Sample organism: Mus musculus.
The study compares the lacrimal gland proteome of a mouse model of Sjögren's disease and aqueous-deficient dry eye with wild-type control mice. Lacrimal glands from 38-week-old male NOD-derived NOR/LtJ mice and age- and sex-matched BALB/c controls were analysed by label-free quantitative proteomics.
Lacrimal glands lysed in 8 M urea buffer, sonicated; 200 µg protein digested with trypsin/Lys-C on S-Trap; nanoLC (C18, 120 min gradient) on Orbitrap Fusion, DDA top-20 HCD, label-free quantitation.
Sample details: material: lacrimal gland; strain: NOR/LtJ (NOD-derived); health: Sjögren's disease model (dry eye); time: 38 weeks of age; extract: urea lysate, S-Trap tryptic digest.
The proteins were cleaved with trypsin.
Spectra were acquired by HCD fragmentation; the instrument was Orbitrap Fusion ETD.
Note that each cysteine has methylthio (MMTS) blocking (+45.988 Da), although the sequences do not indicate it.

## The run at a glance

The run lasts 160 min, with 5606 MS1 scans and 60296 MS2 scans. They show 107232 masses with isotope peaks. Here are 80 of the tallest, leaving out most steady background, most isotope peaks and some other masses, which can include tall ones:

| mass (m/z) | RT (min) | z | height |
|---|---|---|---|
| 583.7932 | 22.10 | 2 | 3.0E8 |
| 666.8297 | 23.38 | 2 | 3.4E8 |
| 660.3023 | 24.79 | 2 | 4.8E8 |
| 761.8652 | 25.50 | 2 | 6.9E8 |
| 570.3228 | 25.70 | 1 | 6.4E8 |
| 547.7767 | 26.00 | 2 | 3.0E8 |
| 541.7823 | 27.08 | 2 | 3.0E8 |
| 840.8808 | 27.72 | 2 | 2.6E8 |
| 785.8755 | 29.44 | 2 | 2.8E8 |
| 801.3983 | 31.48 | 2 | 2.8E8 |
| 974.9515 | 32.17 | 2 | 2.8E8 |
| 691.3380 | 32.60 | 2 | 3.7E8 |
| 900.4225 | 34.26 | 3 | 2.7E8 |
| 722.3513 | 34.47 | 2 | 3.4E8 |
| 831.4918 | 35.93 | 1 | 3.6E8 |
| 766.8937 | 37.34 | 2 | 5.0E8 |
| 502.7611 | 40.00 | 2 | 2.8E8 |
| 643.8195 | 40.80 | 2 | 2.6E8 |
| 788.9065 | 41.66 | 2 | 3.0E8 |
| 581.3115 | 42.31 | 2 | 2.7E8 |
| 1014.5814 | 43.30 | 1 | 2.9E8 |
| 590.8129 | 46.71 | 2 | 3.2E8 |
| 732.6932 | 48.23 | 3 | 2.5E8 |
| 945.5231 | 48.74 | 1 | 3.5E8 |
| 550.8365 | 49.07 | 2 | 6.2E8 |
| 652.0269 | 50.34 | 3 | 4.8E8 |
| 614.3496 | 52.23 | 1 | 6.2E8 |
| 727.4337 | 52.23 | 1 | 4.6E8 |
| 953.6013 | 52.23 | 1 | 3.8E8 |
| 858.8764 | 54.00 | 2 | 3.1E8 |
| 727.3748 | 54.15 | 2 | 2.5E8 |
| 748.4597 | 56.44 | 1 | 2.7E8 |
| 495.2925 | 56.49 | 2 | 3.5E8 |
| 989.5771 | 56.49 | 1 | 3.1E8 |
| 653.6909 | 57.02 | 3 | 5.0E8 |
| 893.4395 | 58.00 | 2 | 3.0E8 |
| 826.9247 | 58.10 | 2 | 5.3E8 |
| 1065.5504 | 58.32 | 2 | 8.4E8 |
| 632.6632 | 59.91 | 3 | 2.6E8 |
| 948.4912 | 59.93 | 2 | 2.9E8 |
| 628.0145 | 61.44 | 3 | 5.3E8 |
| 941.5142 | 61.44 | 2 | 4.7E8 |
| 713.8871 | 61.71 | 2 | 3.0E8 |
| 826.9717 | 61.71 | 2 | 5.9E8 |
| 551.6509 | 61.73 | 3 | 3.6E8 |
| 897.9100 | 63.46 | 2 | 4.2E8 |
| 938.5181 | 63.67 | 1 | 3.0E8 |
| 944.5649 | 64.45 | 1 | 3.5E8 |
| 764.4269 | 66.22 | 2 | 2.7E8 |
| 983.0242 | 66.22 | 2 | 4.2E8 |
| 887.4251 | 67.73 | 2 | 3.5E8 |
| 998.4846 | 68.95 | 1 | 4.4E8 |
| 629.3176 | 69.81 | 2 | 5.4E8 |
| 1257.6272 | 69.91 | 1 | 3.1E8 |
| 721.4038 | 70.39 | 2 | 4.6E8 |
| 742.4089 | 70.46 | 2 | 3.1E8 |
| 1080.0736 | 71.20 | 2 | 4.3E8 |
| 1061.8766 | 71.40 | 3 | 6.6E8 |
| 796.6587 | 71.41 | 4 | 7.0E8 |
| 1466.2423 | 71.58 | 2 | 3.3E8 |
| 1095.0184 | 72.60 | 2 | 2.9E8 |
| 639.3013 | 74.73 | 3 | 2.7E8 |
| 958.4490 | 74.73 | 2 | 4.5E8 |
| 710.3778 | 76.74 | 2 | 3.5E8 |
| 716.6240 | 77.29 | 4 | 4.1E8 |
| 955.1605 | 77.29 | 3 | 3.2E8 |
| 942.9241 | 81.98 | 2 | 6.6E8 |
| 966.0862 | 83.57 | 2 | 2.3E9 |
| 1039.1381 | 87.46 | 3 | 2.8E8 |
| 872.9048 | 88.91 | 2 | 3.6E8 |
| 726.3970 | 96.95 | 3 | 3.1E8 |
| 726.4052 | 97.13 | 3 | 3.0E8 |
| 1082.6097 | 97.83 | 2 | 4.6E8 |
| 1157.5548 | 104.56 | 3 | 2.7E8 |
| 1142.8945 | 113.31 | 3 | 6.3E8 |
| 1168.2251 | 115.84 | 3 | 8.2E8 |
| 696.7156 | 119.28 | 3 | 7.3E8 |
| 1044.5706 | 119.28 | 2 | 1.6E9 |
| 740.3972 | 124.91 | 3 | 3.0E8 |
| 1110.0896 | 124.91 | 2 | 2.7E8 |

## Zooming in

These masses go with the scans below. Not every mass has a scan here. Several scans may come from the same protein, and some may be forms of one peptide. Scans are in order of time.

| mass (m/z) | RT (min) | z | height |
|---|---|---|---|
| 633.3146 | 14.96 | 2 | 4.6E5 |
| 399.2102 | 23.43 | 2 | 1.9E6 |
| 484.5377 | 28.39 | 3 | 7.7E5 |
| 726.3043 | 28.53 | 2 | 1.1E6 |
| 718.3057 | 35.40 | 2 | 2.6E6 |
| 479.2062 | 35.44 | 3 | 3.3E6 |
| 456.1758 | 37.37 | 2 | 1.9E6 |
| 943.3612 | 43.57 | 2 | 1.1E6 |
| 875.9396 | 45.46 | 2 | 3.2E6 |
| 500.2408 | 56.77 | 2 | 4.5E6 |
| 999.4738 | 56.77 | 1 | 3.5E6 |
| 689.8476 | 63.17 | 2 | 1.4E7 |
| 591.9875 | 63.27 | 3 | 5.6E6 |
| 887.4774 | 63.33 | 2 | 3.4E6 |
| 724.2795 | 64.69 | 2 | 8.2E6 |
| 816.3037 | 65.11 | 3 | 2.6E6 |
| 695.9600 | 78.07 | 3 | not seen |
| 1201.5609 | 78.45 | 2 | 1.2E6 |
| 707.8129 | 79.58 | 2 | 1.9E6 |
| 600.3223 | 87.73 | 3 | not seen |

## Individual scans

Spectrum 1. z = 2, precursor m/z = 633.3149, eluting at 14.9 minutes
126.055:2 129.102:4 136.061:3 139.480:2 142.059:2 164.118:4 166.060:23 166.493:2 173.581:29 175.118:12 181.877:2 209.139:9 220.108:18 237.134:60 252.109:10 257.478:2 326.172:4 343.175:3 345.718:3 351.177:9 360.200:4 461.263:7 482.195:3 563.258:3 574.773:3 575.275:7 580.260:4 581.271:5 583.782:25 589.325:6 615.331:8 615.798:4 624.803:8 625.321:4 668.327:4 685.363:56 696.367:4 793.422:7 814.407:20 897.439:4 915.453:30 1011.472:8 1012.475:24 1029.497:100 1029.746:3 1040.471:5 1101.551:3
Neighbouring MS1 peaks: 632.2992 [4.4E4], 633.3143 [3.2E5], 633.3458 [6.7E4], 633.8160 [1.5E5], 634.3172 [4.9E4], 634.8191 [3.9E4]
Top hit: VHNTEPVENAR
Probability correct: 99%
From: Nucleobindin-2 (Nucb2, P81117)
Marked peaks:
y1: 175.118
y3: 360.200
y6: 685.363
y7: 814.407
y8: 915.453
y9: 1029.497
y10++: 583.782
b2: 237.134
b3: 351.177
b5: 581.271
y3-NH3: 343.175
y8-H2O: 897.439
y9-NH3: 1012.475
y10-H2O++: 574.773
b5-H2O: 563.258
a2: 209.139
prec-NH3++: 624.803
internal HN: 252.109
internal EPV: 326.172

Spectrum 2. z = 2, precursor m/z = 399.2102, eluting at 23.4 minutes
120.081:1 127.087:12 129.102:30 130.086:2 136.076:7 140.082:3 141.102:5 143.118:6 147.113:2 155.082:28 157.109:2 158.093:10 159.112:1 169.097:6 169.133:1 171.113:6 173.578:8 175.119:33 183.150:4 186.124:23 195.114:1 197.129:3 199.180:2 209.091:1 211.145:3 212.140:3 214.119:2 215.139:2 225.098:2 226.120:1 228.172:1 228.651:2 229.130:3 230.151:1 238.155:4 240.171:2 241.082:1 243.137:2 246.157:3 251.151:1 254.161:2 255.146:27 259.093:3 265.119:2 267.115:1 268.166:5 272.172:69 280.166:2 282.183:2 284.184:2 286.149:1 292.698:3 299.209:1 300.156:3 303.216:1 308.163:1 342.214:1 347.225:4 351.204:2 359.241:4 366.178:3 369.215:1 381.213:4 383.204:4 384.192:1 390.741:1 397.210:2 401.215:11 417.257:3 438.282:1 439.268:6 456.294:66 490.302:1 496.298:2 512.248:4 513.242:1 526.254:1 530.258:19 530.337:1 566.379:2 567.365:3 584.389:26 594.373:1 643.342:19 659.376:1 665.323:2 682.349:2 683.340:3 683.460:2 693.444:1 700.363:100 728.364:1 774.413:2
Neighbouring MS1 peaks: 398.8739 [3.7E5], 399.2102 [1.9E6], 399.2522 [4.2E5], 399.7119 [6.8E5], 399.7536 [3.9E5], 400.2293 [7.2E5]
Top hit: PGLEEPR
Probability correct: 99%
From: H-2 class I histocompatibility antigen, D-B alpha chain (H2-D1, P01899)
Marked peaks:
y1: 175.119
y2: 272.172
y3: 401.215
y4: 530.258
y5: 643.342
y6: 700.363
b2: 155.082
b3: 268.166
b4: 397.210
b5: 526.254
y1-H2O: 157.109
y1-NH3: 158.093
y2-H2O: 254.161
y2-NH3: 255.146
y3-H2O: 383.204
y3-NH3: 384.192
y4-H2O: 512.248
y6-H2O: 682.349
y6-NH3: 683.340
a2: 127.087
a3: 240.171
a4: 369.215
internal GL-CO: 143.118
internal GL: 171.113
internal LE-CO: 215.139
internal EE-H2O: 241.082
internal LE: 243.137
internal EE: 259.093
internal GLE: 300.156

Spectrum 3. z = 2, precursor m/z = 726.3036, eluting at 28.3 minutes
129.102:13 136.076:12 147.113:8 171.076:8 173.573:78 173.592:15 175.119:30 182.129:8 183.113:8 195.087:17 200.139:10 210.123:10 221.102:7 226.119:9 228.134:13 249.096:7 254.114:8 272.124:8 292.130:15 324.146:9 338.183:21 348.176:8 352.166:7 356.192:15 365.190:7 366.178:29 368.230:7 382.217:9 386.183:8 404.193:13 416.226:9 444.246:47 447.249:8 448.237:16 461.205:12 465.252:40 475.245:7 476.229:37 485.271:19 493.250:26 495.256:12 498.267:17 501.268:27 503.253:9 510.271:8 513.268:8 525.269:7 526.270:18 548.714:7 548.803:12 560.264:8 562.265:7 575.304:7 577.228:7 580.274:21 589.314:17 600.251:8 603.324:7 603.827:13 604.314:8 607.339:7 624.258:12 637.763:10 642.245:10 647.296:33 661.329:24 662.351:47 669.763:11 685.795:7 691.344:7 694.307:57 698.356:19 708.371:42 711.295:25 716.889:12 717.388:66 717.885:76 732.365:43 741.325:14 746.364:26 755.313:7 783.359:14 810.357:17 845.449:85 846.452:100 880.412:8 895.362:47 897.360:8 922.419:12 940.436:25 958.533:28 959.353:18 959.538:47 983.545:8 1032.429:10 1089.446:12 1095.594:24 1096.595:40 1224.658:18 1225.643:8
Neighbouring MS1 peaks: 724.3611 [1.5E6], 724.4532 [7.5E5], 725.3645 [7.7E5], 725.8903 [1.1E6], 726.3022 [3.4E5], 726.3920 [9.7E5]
Top hit: IGQGHCVSGMGM[Oxidation]GR
Probability correct: 45%
Could also be: IGQGHCVSGM[Oxidation]GMGR (prob. 40%)
From: Fibrillin-1 (Fbn1, Q61554)
Marked peaks (top candidate):
y1: 175.119
y6: 624.258
y7: 711.295
y8: 810.357
y9: 959.353
y10++: 548.714
y11++: 577.228
y13++: 669.763
b4: 356.192
b5: 493.250
b6: 642.245
b7: 741.325
y6-CH4SO: 560.264
y7-CH4SO: 647.296
y8-CH4SO: 746.364
y9-CH4SO: 895.362
y13-CH4SO++: 637.763
b4-H2O: 338.183
b5-H2O: 475.245
b5-NH3: 476.229
prec-CH4SO++: 694.307
Further peaks fit a co-eluting peptide: QVQHILASASPSGR (2+), giving b2 228.134, y4 416.226, y5 503.253, y7 661.329, y8 732.365, y9 845.449, y10 958.533, y11 1095.594

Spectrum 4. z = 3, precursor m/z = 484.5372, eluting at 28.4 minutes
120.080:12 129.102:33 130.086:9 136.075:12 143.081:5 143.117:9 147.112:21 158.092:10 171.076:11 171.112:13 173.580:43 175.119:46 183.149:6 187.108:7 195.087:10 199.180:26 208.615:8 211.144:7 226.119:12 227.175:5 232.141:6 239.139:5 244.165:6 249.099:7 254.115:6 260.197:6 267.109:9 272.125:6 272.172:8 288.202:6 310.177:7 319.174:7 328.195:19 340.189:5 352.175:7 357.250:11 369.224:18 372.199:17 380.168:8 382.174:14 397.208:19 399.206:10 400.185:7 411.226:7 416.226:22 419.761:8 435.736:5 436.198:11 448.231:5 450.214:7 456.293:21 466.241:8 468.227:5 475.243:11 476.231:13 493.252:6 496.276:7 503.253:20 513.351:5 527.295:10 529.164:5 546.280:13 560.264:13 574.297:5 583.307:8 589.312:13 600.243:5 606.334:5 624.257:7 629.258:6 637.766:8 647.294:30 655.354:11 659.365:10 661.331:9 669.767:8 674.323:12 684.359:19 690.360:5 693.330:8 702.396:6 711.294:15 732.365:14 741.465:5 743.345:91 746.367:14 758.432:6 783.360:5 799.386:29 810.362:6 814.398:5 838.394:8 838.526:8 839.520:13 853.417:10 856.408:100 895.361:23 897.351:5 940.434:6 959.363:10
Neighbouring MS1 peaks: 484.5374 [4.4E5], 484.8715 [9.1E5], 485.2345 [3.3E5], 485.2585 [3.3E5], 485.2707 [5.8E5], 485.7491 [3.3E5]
Top hit: IGQGHCVSGMGM[Oxidation]GR
Probability correct: 80%
Could also be: IGQGHCVSGM[Oxidation]GMGR (prob. 10%)
From: Fibrillin-1 (Fbn1, Q61554)
Marked peaks (top candidate):
y1: 175.119
y2: 232.141
y4: 436.198
y6: 624.257
y7: 711.294
y8: 810.362
y9: 959.363
y13++: 669.767
b2: 171.112
b5: 493.252
y1-NH3: 158.092
y4-CH4SO: 372.199
y6-CH4SO: 560.264
y7-CH4SO: 647.294
y8-CH4SO: 746.367
y9-CH4SO: 895.361
y13-CH4SO++: 637.766
b5-H2O: 475.243
b5-NH3: 476.231
a2: 143.117
Further peaks fit a co-eluting peptide: QVQHILASASPSGR (3+), giving y3 319.174, y4 416.226, y6 574.297, b5 606.334, y7 661.331, y8 732.365

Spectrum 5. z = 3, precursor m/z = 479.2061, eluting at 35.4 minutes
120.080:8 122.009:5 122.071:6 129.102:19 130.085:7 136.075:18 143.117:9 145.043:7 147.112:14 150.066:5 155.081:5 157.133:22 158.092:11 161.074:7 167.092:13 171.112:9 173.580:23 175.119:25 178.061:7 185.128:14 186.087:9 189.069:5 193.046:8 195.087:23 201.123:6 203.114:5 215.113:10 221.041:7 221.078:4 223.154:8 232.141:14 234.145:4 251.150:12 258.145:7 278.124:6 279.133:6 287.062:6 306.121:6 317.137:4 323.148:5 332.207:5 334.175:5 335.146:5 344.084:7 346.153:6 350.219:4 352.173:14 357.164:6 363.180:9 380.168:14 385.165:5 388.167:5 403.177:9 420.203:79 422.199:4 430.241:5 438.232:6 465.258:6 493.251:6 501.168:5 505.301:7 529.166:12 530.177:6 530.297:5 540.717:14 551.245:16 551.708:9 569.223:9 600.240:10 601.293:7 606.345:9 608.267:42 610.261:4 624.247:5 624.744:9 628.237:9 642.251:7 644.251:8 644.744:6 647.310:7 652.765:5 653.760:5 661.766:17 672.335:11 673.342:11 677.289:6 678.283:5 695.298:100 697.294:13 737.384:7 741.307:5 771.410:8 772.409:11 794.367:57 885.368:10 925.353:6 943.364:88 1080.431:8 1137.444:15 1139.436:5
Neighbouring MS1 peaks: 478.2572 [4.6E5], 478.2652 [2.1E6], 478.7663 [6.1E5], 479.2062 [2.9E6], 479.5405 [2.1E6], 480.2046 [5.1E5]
Top hit: IGQGHCVSGMGMGR
Probability correct: 99%
From: Fibrillin-1 (Fbn1, Q61554)
Marked peaks:
y1: 175.119
y2: 232.141
y3: 363.180
y4: 420.203
y5: 551.245
y6: 608.267
y7: 695.298
y8: 794.367
y9: 943.364
y10: 1080.431
y10++: 540.717
y11: 1137.444
y11++: 569.223
y13++: 661.766
b2: 171.112
b5: 493.251
b6: 642.251
b9: 885.368
y1-NH3: 158.092
y2-NH3: 215.113
y3-NH3: 346.153
y3-NH3++: 173.580
y4-NH3: 403.177
y7-H2O: 677.289
y9-H2O: 925.353
y12-NH3++: 624.744
y13-H2O++: 652.765
b6-H2O: 624.247
a2: 143.117
a5: 465.258
internal GM-CO: 161.074
internal GH-CO: 167.092
internal GQ: 186.087
internal GM: 189.069
internal GH: 195.087
internal HC: 287.062
internal QGH: 323.148
internal GHC: 344.084
internal GQGH: 380.168

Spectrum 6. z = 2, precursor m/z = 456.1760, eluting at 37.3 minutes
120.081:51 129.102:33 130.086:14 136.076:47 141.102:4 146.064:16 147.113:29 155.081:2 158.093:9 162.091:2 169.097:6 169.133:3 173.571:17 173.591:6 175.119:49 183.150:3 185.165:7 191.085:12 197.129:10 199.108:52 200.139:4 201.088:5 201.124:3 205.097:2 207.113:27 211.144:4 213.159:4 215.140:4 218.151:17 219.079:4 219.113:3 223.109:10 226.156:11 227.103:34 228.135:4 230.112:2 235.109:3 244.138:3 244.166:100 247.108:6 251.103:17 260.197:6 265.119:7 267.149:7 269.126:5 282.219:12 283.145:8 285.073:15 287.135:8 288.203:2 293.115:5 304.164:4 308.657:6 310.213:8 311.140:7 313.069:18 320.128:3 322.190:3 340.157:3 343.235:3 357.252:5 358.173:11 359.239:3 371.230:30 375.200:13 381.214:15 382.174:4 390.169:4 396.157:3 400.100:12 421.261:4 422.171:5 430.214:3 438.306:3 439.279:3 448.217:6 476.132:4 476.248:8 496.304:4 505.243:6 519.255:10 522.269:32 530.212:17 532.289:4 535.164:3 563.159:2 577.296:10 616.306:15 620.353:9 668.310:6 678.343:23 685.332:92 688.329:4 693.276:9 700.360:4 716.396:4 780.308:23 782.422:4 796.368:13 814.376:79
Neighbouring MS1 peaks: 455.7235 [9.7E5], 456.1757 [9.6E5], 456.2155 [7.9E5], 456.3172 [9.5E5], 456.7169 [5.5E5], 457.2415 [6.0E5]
Top hit: MSYCYAK
Probability correct: 90%
From: Fibrillin-1 (Fbn1, Q61554)
Marked peaks:
y1: 147.113
y2: 218.151
y3: 381.214
y4: 530.212
y5: 693.276
y6: 780.308
b2: 219.079
y1-H2O: 129.102
y1-NH3: 130.086
y2-H2O: 200.139
y2-NH3: 201.124
a2: 191.085
immonium Y: 136.076

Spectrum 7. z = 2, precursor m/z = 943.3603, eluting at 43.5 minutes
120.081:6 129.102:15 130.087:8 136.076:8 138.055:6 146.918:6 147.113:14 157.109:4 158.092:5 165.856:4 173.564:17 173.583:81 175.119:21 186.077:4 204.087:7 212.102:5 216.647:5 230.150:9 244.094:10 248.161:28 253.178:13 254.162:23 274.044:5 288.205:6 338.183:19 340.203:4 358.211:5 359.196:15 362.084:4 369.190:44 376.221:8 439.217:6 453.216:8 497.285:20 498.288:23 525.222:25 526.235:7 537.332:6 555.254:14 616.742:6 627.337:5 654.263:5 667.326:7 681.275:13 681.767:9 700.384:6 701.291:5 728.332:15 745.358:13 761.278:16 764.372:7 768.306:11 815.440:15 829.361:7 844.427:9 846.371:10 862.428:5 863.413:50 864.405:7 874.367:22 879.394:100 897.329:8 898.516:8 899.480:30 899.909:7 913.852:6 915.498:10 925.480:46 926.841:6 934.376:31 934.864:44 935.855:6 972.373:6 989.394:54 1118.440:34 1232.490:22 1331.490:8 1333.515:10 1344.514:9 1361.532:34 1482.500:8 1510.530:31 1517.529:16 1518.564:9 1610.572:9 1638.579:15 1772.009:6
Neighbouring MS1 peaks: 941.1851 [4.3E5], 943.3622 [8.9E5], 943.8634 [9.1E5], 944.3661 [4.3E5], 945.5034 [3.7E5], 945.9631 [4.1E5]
Top hit: RPDGEGCIDENECQTK
Probability correct: 99%
From: Fibrillin-1 (Fbn1, Q61554)
Marked peaks:
y1: 147.113
y2: 248.161
y3: 376.221
y4: 525.222
y5: 654.263
y6: 768.306
y7: 897.329
y11: 1331.490
y13: 1517.529
b2: 254.162
b3: 369.190
b5: 555.254
b7: 761.278
b8: 874.367
b9: 989.394
b10: 1118.440
b11: 1232.490
b11++: 616.742
b12: 1361.532
b12++: 681.275
b13: 1510.530
b14: 1638.579
y1-H2O: 129.102
y1-NH3: 130.087
y2-H2O: 230.150
y3-H2O: 358.211
y3-NH3: 359.196
b9-NH3: 972.373
b12-NH3: 1344.514
a8: 846.371
a14: 1610.572
prec-H2O++: 934.376
prec-NH3++: 934.864
internal GEG: 244.094

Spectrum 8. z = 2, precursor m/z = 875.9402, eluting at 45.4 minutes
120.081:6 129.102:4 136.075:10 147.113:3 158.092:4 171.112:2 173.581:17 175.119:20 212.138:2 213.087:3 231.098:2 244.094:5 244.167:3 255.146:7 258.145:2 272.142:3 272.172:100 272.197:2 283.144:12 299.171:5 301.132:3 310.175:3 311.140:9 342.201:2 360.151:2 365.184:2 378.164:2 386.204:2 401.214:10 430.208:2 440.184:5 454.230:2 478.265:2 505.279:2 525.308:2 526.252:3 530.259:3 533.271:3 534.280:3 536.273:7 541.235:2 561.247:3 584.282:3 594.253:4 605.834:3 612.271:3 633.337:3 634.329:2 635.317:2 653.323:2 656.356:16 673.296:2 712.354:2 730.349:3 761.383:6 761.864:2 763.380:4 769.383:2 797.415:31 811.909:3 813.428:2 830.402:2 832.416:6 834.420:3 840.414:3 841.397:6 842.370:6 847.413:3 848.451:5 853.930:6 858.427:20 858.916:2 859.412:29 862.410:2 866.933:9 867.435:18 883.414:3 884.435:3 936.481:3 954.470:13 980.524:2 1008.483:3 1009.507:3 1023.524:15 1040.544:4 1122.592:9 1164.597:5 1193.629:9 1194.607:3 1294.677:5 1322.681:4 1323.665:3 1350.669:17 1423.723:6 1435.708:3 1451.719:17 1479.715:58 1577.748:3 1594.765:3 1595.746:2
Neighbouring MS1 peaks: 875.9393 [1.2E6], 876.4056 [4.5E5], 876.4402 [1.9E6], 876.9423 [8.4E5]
Compared with scan 2, the neutral mass is about 953.46 Da heavier. Recurring here: that scan's y1, y2, y3 and y4. Shifted by that mass: scan 2's b4 to 1350.669 (b12 here), b5 to 1479.715 (b13 here).
Top hit: YFETAVSRPGLEEPR
Probability correct: 99%
From: H-2 class I histocompatibility antigen, D-B alpha chain (H2-D1, P01899)
Marked peaks:
y1: 175.119
y2: 272.172
y3: 401.214
y4: 530.259
y7: 797.415
y9: 1040.544
y11++: 605.834
y12++: 656.356
b2: 311.140
b3: 440.184
b4: 541.235
b5: 612.271
b8: 954.470
b12: 1350.669
b13: 1479.715
y1-NH3: 158.092
y2-NH3: 255.146
y8-NH3: 936.481
y9-NH3: 1023.524
y10-NH3: 1122.592
y11-NH3: 1193.629
y12-NH3: 1294.677
y13-NH3: 1423.723
y13-NH3++: 712.354
b5-H2O: 594.253
a2: 283.144
a12: 1322.681
a13: 1451.719
prec-H2O++: 866.933
prec-NH3++: 867.435
internal AV: 171.112
internal ET-H2O: 213.087
internal ET: 231.098
internal AVS: 258.145
internal FET: 378.164
internal PGLEE: 526.252
immonium F: 120.081
immonium Y: 136.075

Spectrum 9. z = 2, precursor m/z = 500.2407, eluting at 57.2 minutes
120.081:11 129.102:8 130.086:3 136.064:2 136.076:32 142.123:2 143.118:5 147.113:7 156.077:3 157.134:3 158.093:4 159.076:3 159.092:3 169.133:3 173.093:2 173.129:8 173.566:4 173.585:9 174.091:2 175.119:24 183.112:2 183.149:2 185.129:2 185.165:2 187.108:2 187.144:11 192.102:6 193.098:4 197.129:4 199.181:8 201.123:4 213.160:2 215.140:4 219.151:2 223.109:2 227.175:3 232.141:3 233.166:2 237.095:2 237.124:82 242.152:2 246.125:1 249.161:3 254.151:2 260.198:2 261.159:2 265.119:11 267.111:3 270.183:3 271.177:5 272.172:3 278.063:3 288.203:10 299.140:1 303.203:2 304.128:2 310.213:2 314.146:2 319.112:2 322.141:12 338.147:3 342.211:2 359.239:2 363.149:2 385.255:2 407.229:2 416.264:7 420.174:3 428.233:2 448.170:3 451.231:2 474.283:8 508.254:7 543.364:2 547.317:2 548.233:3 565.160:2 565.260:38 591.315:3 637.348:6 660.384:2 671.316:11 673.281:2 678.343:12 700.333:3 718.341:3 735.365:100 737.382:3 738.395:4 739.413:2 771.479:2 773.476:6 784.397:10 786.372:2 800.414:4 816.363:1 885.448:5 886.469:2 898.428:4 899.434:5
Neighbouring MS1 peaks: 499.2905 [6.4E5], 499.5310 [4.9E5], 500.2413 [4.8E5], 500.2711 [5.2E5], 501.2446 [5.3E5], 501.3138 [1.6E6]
Top hit: TYGICGAIR
Probability correct: 99%
From: Small ribosomal subunit protein eS21 (Rps21, Q9CQR2)
Marked peaks:
y1: 175.119
y2: 288.203
y3: 359.239
y4: 416.264
y5: 565.260
y6: 678.343
y7: 735.365
y8: 898.428
b2: 265.119
b3: 322.141
y1-NH3: 158.093
y2-NH3: 271.177
y3-NH3: 342.211
y5-NH3: 548.233
y7-NH3: 718.341
b3-H2O: 304.128
a2: 237.124
internal AI-CO: 157.134
internal AI: 185.129
internal GAI: 242.152
internal CGA: 278.063
immonium Y: 136.076
y8 isotope: 899.434

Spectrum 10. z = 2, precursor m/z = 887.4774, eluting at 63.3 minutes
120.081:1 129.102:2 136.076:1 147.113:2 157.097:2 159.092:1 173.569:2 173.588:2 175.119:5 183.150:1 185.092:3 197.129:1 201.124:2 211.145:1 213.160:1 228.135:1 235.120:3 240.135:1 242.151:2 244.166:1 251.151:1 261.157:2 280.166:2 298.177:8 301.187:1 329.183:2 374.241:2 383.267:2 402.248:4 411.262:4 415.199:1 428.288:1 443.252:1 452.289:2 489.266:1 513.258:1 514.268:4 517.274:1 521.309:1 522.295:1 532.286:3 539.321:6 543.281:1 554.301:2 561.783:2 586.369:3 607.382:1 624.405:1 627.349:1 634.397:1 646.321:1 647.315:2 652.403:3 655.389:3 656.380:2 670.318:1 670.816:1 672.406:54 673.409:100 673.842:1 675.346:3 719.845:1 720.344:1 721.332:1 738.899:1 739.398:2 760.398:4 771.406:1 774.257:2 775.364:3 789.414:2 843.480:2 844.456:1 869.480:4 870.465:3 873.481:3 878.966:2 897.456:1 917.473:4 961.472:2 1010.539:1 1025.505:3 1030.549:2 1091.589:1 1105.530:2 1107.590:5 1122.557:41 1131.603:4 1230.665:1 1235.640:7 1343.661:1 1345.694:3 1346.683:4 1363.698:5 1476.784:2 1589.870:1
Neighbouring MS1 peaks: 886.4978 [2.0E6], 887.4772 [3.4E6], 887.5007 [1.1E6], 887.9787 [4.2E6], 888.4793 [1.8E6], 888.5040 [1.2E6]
Top hit: SPLLQLPHIEEDNLR
Probability correct: 99%
From: Translocation protein SEC63 homolog (Sec63, Q8VHE0)
Marked peaks:
y1: 175.119
y3: 402.248
y4: 517.274
y5: 646.321
y6: 775.364
y8: 1025.505
y8++: 513.258
y9: 1122.557
y9++: 561.783
y10: 1235.640
y11: 1363.698
y12: 1476.784
y12++: 738.899
y13: 1589.870
b2: 185.092
b3: 298.177
b4: 411.262
b5: 539.321
b6: 652.403
y9-NH3: 1105.530
y11-H2O: 1345.694
y11-NH3: 1346.683
y11-NH3++: 673.842
b3-H2O: 280.166
b5-H2O: 521.309
b5-NH3: 522.295
b6-H2O: 634.397
a2: 157.097
a4: 383.267
prec-NH3++: 878.966
internal PLLQ: 452.289

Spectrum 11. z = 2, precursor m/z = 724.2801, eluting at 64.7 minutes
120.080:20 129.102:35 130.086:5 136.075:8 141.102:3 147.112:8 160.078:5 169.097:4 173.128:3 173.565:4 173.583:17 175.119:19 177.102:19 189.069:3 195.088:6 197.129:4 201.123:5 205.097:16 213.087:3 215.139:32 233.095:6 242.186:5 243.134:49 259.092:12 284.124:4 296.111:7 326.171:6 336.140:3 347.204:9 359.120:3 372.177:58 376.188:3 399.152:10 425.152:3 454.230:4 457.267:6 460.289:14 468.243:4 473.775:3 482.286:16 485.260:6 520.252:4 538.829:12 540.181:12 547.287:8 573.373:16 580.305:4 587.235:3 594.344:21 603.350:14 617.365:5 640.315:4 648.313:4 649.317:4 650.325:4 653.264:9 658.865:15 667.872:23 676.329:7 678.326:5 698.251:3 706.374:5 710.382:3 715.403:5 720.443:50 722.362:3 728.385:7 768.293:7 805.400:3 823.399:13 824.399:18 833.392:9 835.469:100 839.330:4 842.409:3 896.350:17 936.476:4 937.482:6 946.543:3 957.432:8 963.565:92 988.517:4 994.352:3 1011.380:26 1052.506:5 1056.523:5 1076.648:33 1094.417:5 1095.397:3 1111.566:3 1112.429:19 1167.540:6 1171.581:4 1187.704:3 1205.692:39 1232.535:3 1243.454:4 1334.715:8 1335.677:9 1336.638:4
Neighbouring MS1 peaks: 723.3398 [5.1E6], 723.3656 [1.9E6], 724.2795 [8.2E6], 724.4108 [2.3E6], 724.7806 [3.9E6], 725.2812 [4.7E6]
Top hit: GFMTN[Deamidated]GADIDECK
Probability correct: 99%
From: Fibrillin-1 (Fbn1, Q61554)
Marked peaks:
y1: 147.112
y2: 296.111
y3: 425.152
y4: 540.181
y5: 653.264
y6: 768.293
y7: 839.330
y8: 896.350
y9: 1011.380
y10: 1112.429
b2: 205.097
b3: 336.140
y1-H2O: 129.102
y1-NH3: 130.086
y9-NH3: 994.352
y10-H2O: 1094.417
y10-NH3: 1095.397
a2: 177.102
immonium F: 120.080

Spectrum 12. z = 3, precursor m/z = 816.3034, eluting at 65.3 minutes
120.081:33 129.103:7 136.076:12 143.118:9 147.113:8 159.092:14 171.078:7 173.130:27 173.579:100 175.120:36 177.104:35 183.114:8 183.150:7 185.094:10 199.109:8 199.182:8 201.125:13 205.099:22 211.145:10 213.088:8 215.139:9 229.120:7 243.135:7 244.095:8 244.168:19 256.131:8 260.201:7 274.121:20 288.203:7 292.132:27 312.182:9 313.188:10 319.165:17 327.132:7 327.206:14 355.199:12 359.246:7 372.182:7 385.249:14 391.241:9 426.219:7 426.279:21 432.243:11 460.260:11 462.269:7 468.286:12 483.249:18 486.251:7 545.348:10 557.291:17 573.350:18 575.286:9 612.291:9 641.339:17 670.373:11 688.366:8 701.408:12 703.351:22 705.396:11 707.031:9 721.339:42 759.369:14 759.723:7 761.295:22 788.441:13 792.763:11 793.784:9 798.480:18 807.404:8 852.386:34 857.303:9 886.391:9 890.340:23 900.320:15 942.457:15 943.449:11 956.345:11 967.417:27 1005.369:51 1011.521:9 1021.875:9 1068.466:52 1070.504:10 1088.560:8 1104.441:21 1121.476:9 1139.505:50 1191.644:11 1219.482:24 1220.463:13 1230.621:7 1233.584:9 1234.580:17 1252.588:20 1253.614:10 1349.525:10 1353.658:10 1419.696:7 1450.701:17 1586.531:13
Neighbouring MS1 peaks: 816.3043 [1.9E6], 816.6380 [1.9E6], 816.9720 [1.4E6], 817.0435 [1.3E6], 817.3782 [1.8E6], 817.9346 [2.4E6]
Top hit: GFSLDQSGASCEDVDECEGNHR
Probability correct: 99%
From: Fibrillin-1 (Fbn1, Q61554)
Marked peaks:
y1: 175.120
y2: 312.182
y3: 426.219
y4: 483.249
y5: 612.291
y6: 761.295
y7: 890.340
y8: 1005.369
y9: 1104.441
y10: 1219.482
y13++: 792.763
y16++: 900.320
y18++: 1021.875
b2: 205.099
b3: 292.132
b3-H2O: 274.121
a2: 177.104
immonium F: 120.081

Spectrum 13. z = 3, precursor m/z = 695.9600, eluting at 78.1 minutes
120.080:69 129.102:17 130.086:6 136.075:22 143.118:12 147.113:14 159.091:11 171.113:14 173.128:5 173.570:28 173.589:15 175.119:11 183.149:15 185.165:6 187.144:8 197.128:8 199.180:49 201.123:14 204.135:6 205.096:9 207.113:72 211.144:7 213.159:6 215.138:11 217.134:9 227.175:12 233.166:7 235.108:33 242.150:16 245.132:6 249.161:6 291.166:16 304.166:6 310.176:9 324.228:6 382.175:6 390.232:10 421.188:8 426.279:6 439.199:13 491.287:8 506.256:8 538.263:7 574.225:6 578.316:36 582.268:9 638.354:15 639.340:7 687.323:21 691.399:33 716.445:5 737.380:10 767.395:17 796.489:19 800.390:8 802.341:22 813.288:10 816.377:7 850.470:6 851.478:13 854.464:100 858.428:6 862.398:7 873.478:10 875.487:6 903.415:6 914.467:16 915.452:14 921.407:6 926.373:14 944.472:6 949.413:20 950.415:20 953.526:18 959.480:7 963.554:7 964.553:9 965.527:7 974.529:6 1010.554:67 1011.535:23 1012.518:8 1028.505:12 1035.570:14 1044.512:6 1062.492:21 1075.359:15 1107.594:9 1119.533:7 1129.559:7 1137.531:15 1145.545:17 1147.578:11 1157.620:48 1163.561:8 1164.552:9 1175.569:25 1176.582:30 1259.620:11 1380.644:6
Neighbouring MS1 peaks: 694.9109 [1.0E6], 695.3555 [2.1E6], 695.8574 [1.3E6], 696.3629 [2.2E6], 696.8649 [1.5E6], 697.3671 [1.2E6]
Top hit: GWGPHCEICPFEGTVAYK
Probability correct: 99%
From: Fibrillin-1 (Fbn1, Q61554)
Marked peaks:
y1: 147.113
y2: 310.176
y5++: 291.166
y6: 638.354
y7: 767.395
y8: 914.467
y9: 1011.535
y9++: 506.256
b7: 813.288
b8: 926.373
b9: 1075.359
y1-H2O: 129.102
y1-NH3: 130.086
immonium F: 120.080
immonium Y: 136.075
immonium W: 159.091

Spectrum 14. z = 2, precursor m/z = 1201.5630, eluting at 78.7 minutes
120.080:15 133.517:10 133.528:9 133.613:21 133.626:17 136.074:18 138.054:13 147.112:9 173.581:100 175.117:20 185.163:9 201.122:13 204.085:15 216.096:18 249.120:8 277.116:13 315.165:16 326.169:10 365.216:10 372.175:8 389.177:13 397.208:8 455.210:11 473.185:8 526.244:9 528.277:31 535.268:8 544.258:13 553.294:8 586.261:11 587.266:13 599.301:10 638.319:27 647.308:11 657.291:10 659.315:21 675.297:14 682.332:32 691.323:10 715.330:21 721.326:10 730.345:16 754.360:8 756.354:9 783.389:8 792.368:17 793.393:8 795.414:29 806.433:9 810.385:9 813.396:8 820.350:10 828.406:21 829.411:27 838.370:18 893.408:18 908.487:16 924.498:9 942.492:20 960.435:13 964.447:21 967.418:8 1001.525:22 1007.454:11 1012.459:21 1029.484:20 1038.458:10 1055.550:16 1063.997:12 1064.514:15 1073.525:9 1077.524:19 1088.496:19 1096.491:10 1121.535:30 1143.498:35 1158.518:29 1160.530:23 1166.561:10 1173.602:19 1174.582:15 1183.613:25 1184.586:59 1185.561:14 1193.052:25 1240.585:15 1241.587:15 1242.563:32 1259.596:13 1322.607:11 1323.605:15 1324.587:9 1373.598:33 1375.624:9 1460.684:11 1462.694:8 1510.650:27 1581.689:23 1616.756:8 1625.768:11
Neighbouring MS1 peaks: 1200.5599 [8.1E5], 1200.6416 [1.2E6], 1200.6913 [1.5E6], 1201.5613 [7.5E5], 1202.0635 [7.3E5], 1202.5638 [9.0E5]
Top hit: FELGSSSIAHMVMGTTDQFSTR
Probability correct: 90%
From: Endoplasmic reticulum aminopeptidase 1 (Erap1, Q9EQH2)
Marked peaks:
y1: 175.117
y5: 638.319
y9: 1012.459
y10: 1143.498
y11: 1242.563
y12: 1373.598
y13: 1510.650
y14: 1581.689
b2: 277.116
b10: 1029.484
b11: 1160.530
b12: 1259.596
b12-H2O: 1241.587
b14-H2O++: 715.330
a2: 249.120
immonium F: 120.080

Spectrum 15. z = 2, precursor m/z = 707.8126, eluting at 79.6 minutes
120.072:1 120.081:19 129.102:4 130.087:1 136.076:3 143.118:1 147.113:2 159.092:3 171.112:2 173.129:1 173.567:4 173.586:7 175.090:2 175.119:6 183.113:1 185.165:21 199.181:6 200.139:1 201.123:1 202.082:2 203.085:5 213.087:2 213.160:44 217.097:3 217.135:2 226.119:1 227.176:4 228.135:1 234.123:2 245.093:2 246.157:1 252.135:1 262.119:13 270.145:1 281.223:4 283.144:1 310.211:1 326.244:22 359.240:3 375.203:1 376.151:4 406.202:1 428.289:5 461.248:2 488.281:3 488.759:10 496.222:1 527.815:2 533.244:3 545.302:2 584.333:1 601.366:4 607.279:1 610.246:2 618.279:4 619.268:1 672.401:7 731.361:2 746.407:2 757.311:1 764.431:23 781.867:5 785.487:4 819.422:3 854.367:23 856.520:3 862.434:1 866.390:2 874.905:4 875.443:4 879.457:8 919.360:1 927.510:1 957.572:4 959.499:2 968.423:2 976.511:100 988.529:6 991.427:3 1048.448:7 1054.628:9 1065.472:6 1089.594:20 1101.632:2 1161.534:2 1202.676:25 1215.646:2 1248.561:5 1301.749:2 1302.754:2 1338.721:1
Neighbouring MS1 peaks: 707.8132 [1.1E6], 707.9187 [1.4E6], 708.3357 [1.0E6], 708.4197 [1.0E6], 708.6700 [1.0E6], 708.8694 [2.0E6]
Top hit: MAFPCFDEPALK
Probability correct: 90%
From: Endoplasmic reticulum aminopeptidase 1 (Erap1, Q9EQH2)
Marked peaks:
y1: 147.113
y4: 428.289
y7: 819.422
y8: 968.423
y9: 1065.472
y9++: 533.244
b2: 203.085
y1-H2O: 129.102
y1-NH3: 130.087
y9-NH3: 1048.448
a2: 175.090
immonium F: 120.081

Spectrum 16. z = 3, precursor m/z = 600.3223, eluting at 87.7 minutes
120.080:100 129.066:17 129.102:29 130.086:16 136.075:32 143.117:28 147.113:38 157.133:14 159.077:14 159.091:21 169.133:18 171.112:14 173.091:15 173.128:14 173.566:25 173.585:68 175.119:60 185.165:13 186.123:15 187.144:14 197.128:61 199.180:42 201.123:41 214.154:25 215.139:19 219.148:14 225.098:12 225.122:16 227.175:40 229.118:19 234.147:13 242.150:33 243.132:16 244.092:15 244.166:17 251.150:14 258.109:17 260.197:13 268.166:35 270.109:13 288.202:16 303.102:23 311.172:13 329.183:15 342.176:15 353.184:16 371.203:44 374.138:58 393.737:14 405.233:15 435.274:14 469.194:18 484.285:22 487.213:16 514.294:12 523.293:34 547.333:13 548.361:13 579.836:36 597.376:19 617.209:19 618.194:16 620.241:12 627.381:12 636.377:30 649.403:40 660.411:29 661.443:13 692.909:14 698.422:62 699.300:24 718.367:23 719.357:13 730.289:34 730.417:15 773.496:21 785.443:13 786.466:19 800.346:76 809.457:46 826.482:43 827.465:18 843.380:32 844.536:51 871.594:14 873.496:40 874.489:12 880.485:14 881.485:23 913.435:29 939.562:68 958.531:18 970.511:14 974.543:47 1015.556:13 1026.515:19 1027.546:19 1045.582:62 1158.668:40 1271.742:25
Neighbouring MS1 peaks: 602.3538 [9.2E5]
Top hit: unidentified

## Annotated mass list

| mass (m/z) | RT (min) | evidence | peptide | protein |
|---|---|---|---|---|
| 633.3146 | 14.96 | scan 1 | VHNTEPVENAR | Nucb2 |
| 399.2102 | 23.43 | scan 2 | PGLEEPR | H2-D1 |
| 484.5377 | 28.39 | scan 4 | IGQGHCVSGMGM[Oxidation]GR (site uncertain) | Fbn1 |
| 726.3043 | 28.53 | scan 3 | IGQGHCVSGMGM[Oxidation]GR (site uncertain) | Fbn1 |
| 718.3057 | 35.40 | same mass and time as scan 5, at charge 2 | IGQGHCVSGMGMGR | Fbn1 |
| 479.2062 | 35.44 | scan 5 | IGQGHCVSGMGMGR | Fbn1 |
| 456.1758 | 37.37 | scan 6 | MSYCYAK | Fbn1 |
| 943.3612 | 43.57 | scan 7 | RPDGEGCIDENECQTK | Fbn1 |
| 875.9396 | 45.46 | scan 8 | YFETAVSRPGLEEPR | H2-D1 |
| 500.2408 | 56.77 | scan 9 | TYGICGAIR | Rps21 |
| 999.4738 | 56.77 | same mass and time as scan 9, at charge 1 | TYGICGAIR | Rps21 |
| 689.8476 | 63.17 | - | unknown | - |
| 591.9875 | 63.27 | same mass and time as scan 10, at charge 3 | SPLLQLPHIEEDNLR | Sec63 |
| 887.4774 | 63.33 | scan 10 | SPLLQLPHIEEDNLR | Sec63 |
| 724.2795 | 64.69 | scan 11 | GFMTN[Deamidated]GADIDECK | Fbn1 |
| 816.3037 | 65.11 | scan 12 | GFSLDQSGASCEDVDECEGNHR | Fbn1 |
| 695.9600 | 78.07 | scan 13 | GWGPHCEICPFEGTVAYK | Fbn1 |
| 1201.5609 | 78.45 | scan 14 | FELGSSSIAHMVMGTTDQFSTR | Erap1 |
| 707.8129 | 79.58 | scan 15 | MAFPCFDEPALK | Erap1 |
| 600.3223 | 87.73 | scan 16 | unknown | - |

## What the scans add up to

- Scans 2 and 8: 2 peptides of H-2 class I histocompatibility antigen, D-B alpha chain (H2-D1, P01899). These scans cover residues 31-45 of its 362 residues.
- Scans 3, 4, 5, 6, 7, 11, 12 and 13: 6 peptides of Fibrillin-1 (Fbn1, Q61554). These scans cover residues 2060-2066, 2285-2300, 2372-2389, 2397-2409, 2557-2578 and 2683-2696 of its 2873 residues.
- Scans 14 and 15: 2 peptides of Endoplasmic reticulum aminopeptidase 1 (Erap1, Q9EQH2). These scans cover residues 178-189 and 853-874 of its 930 residues.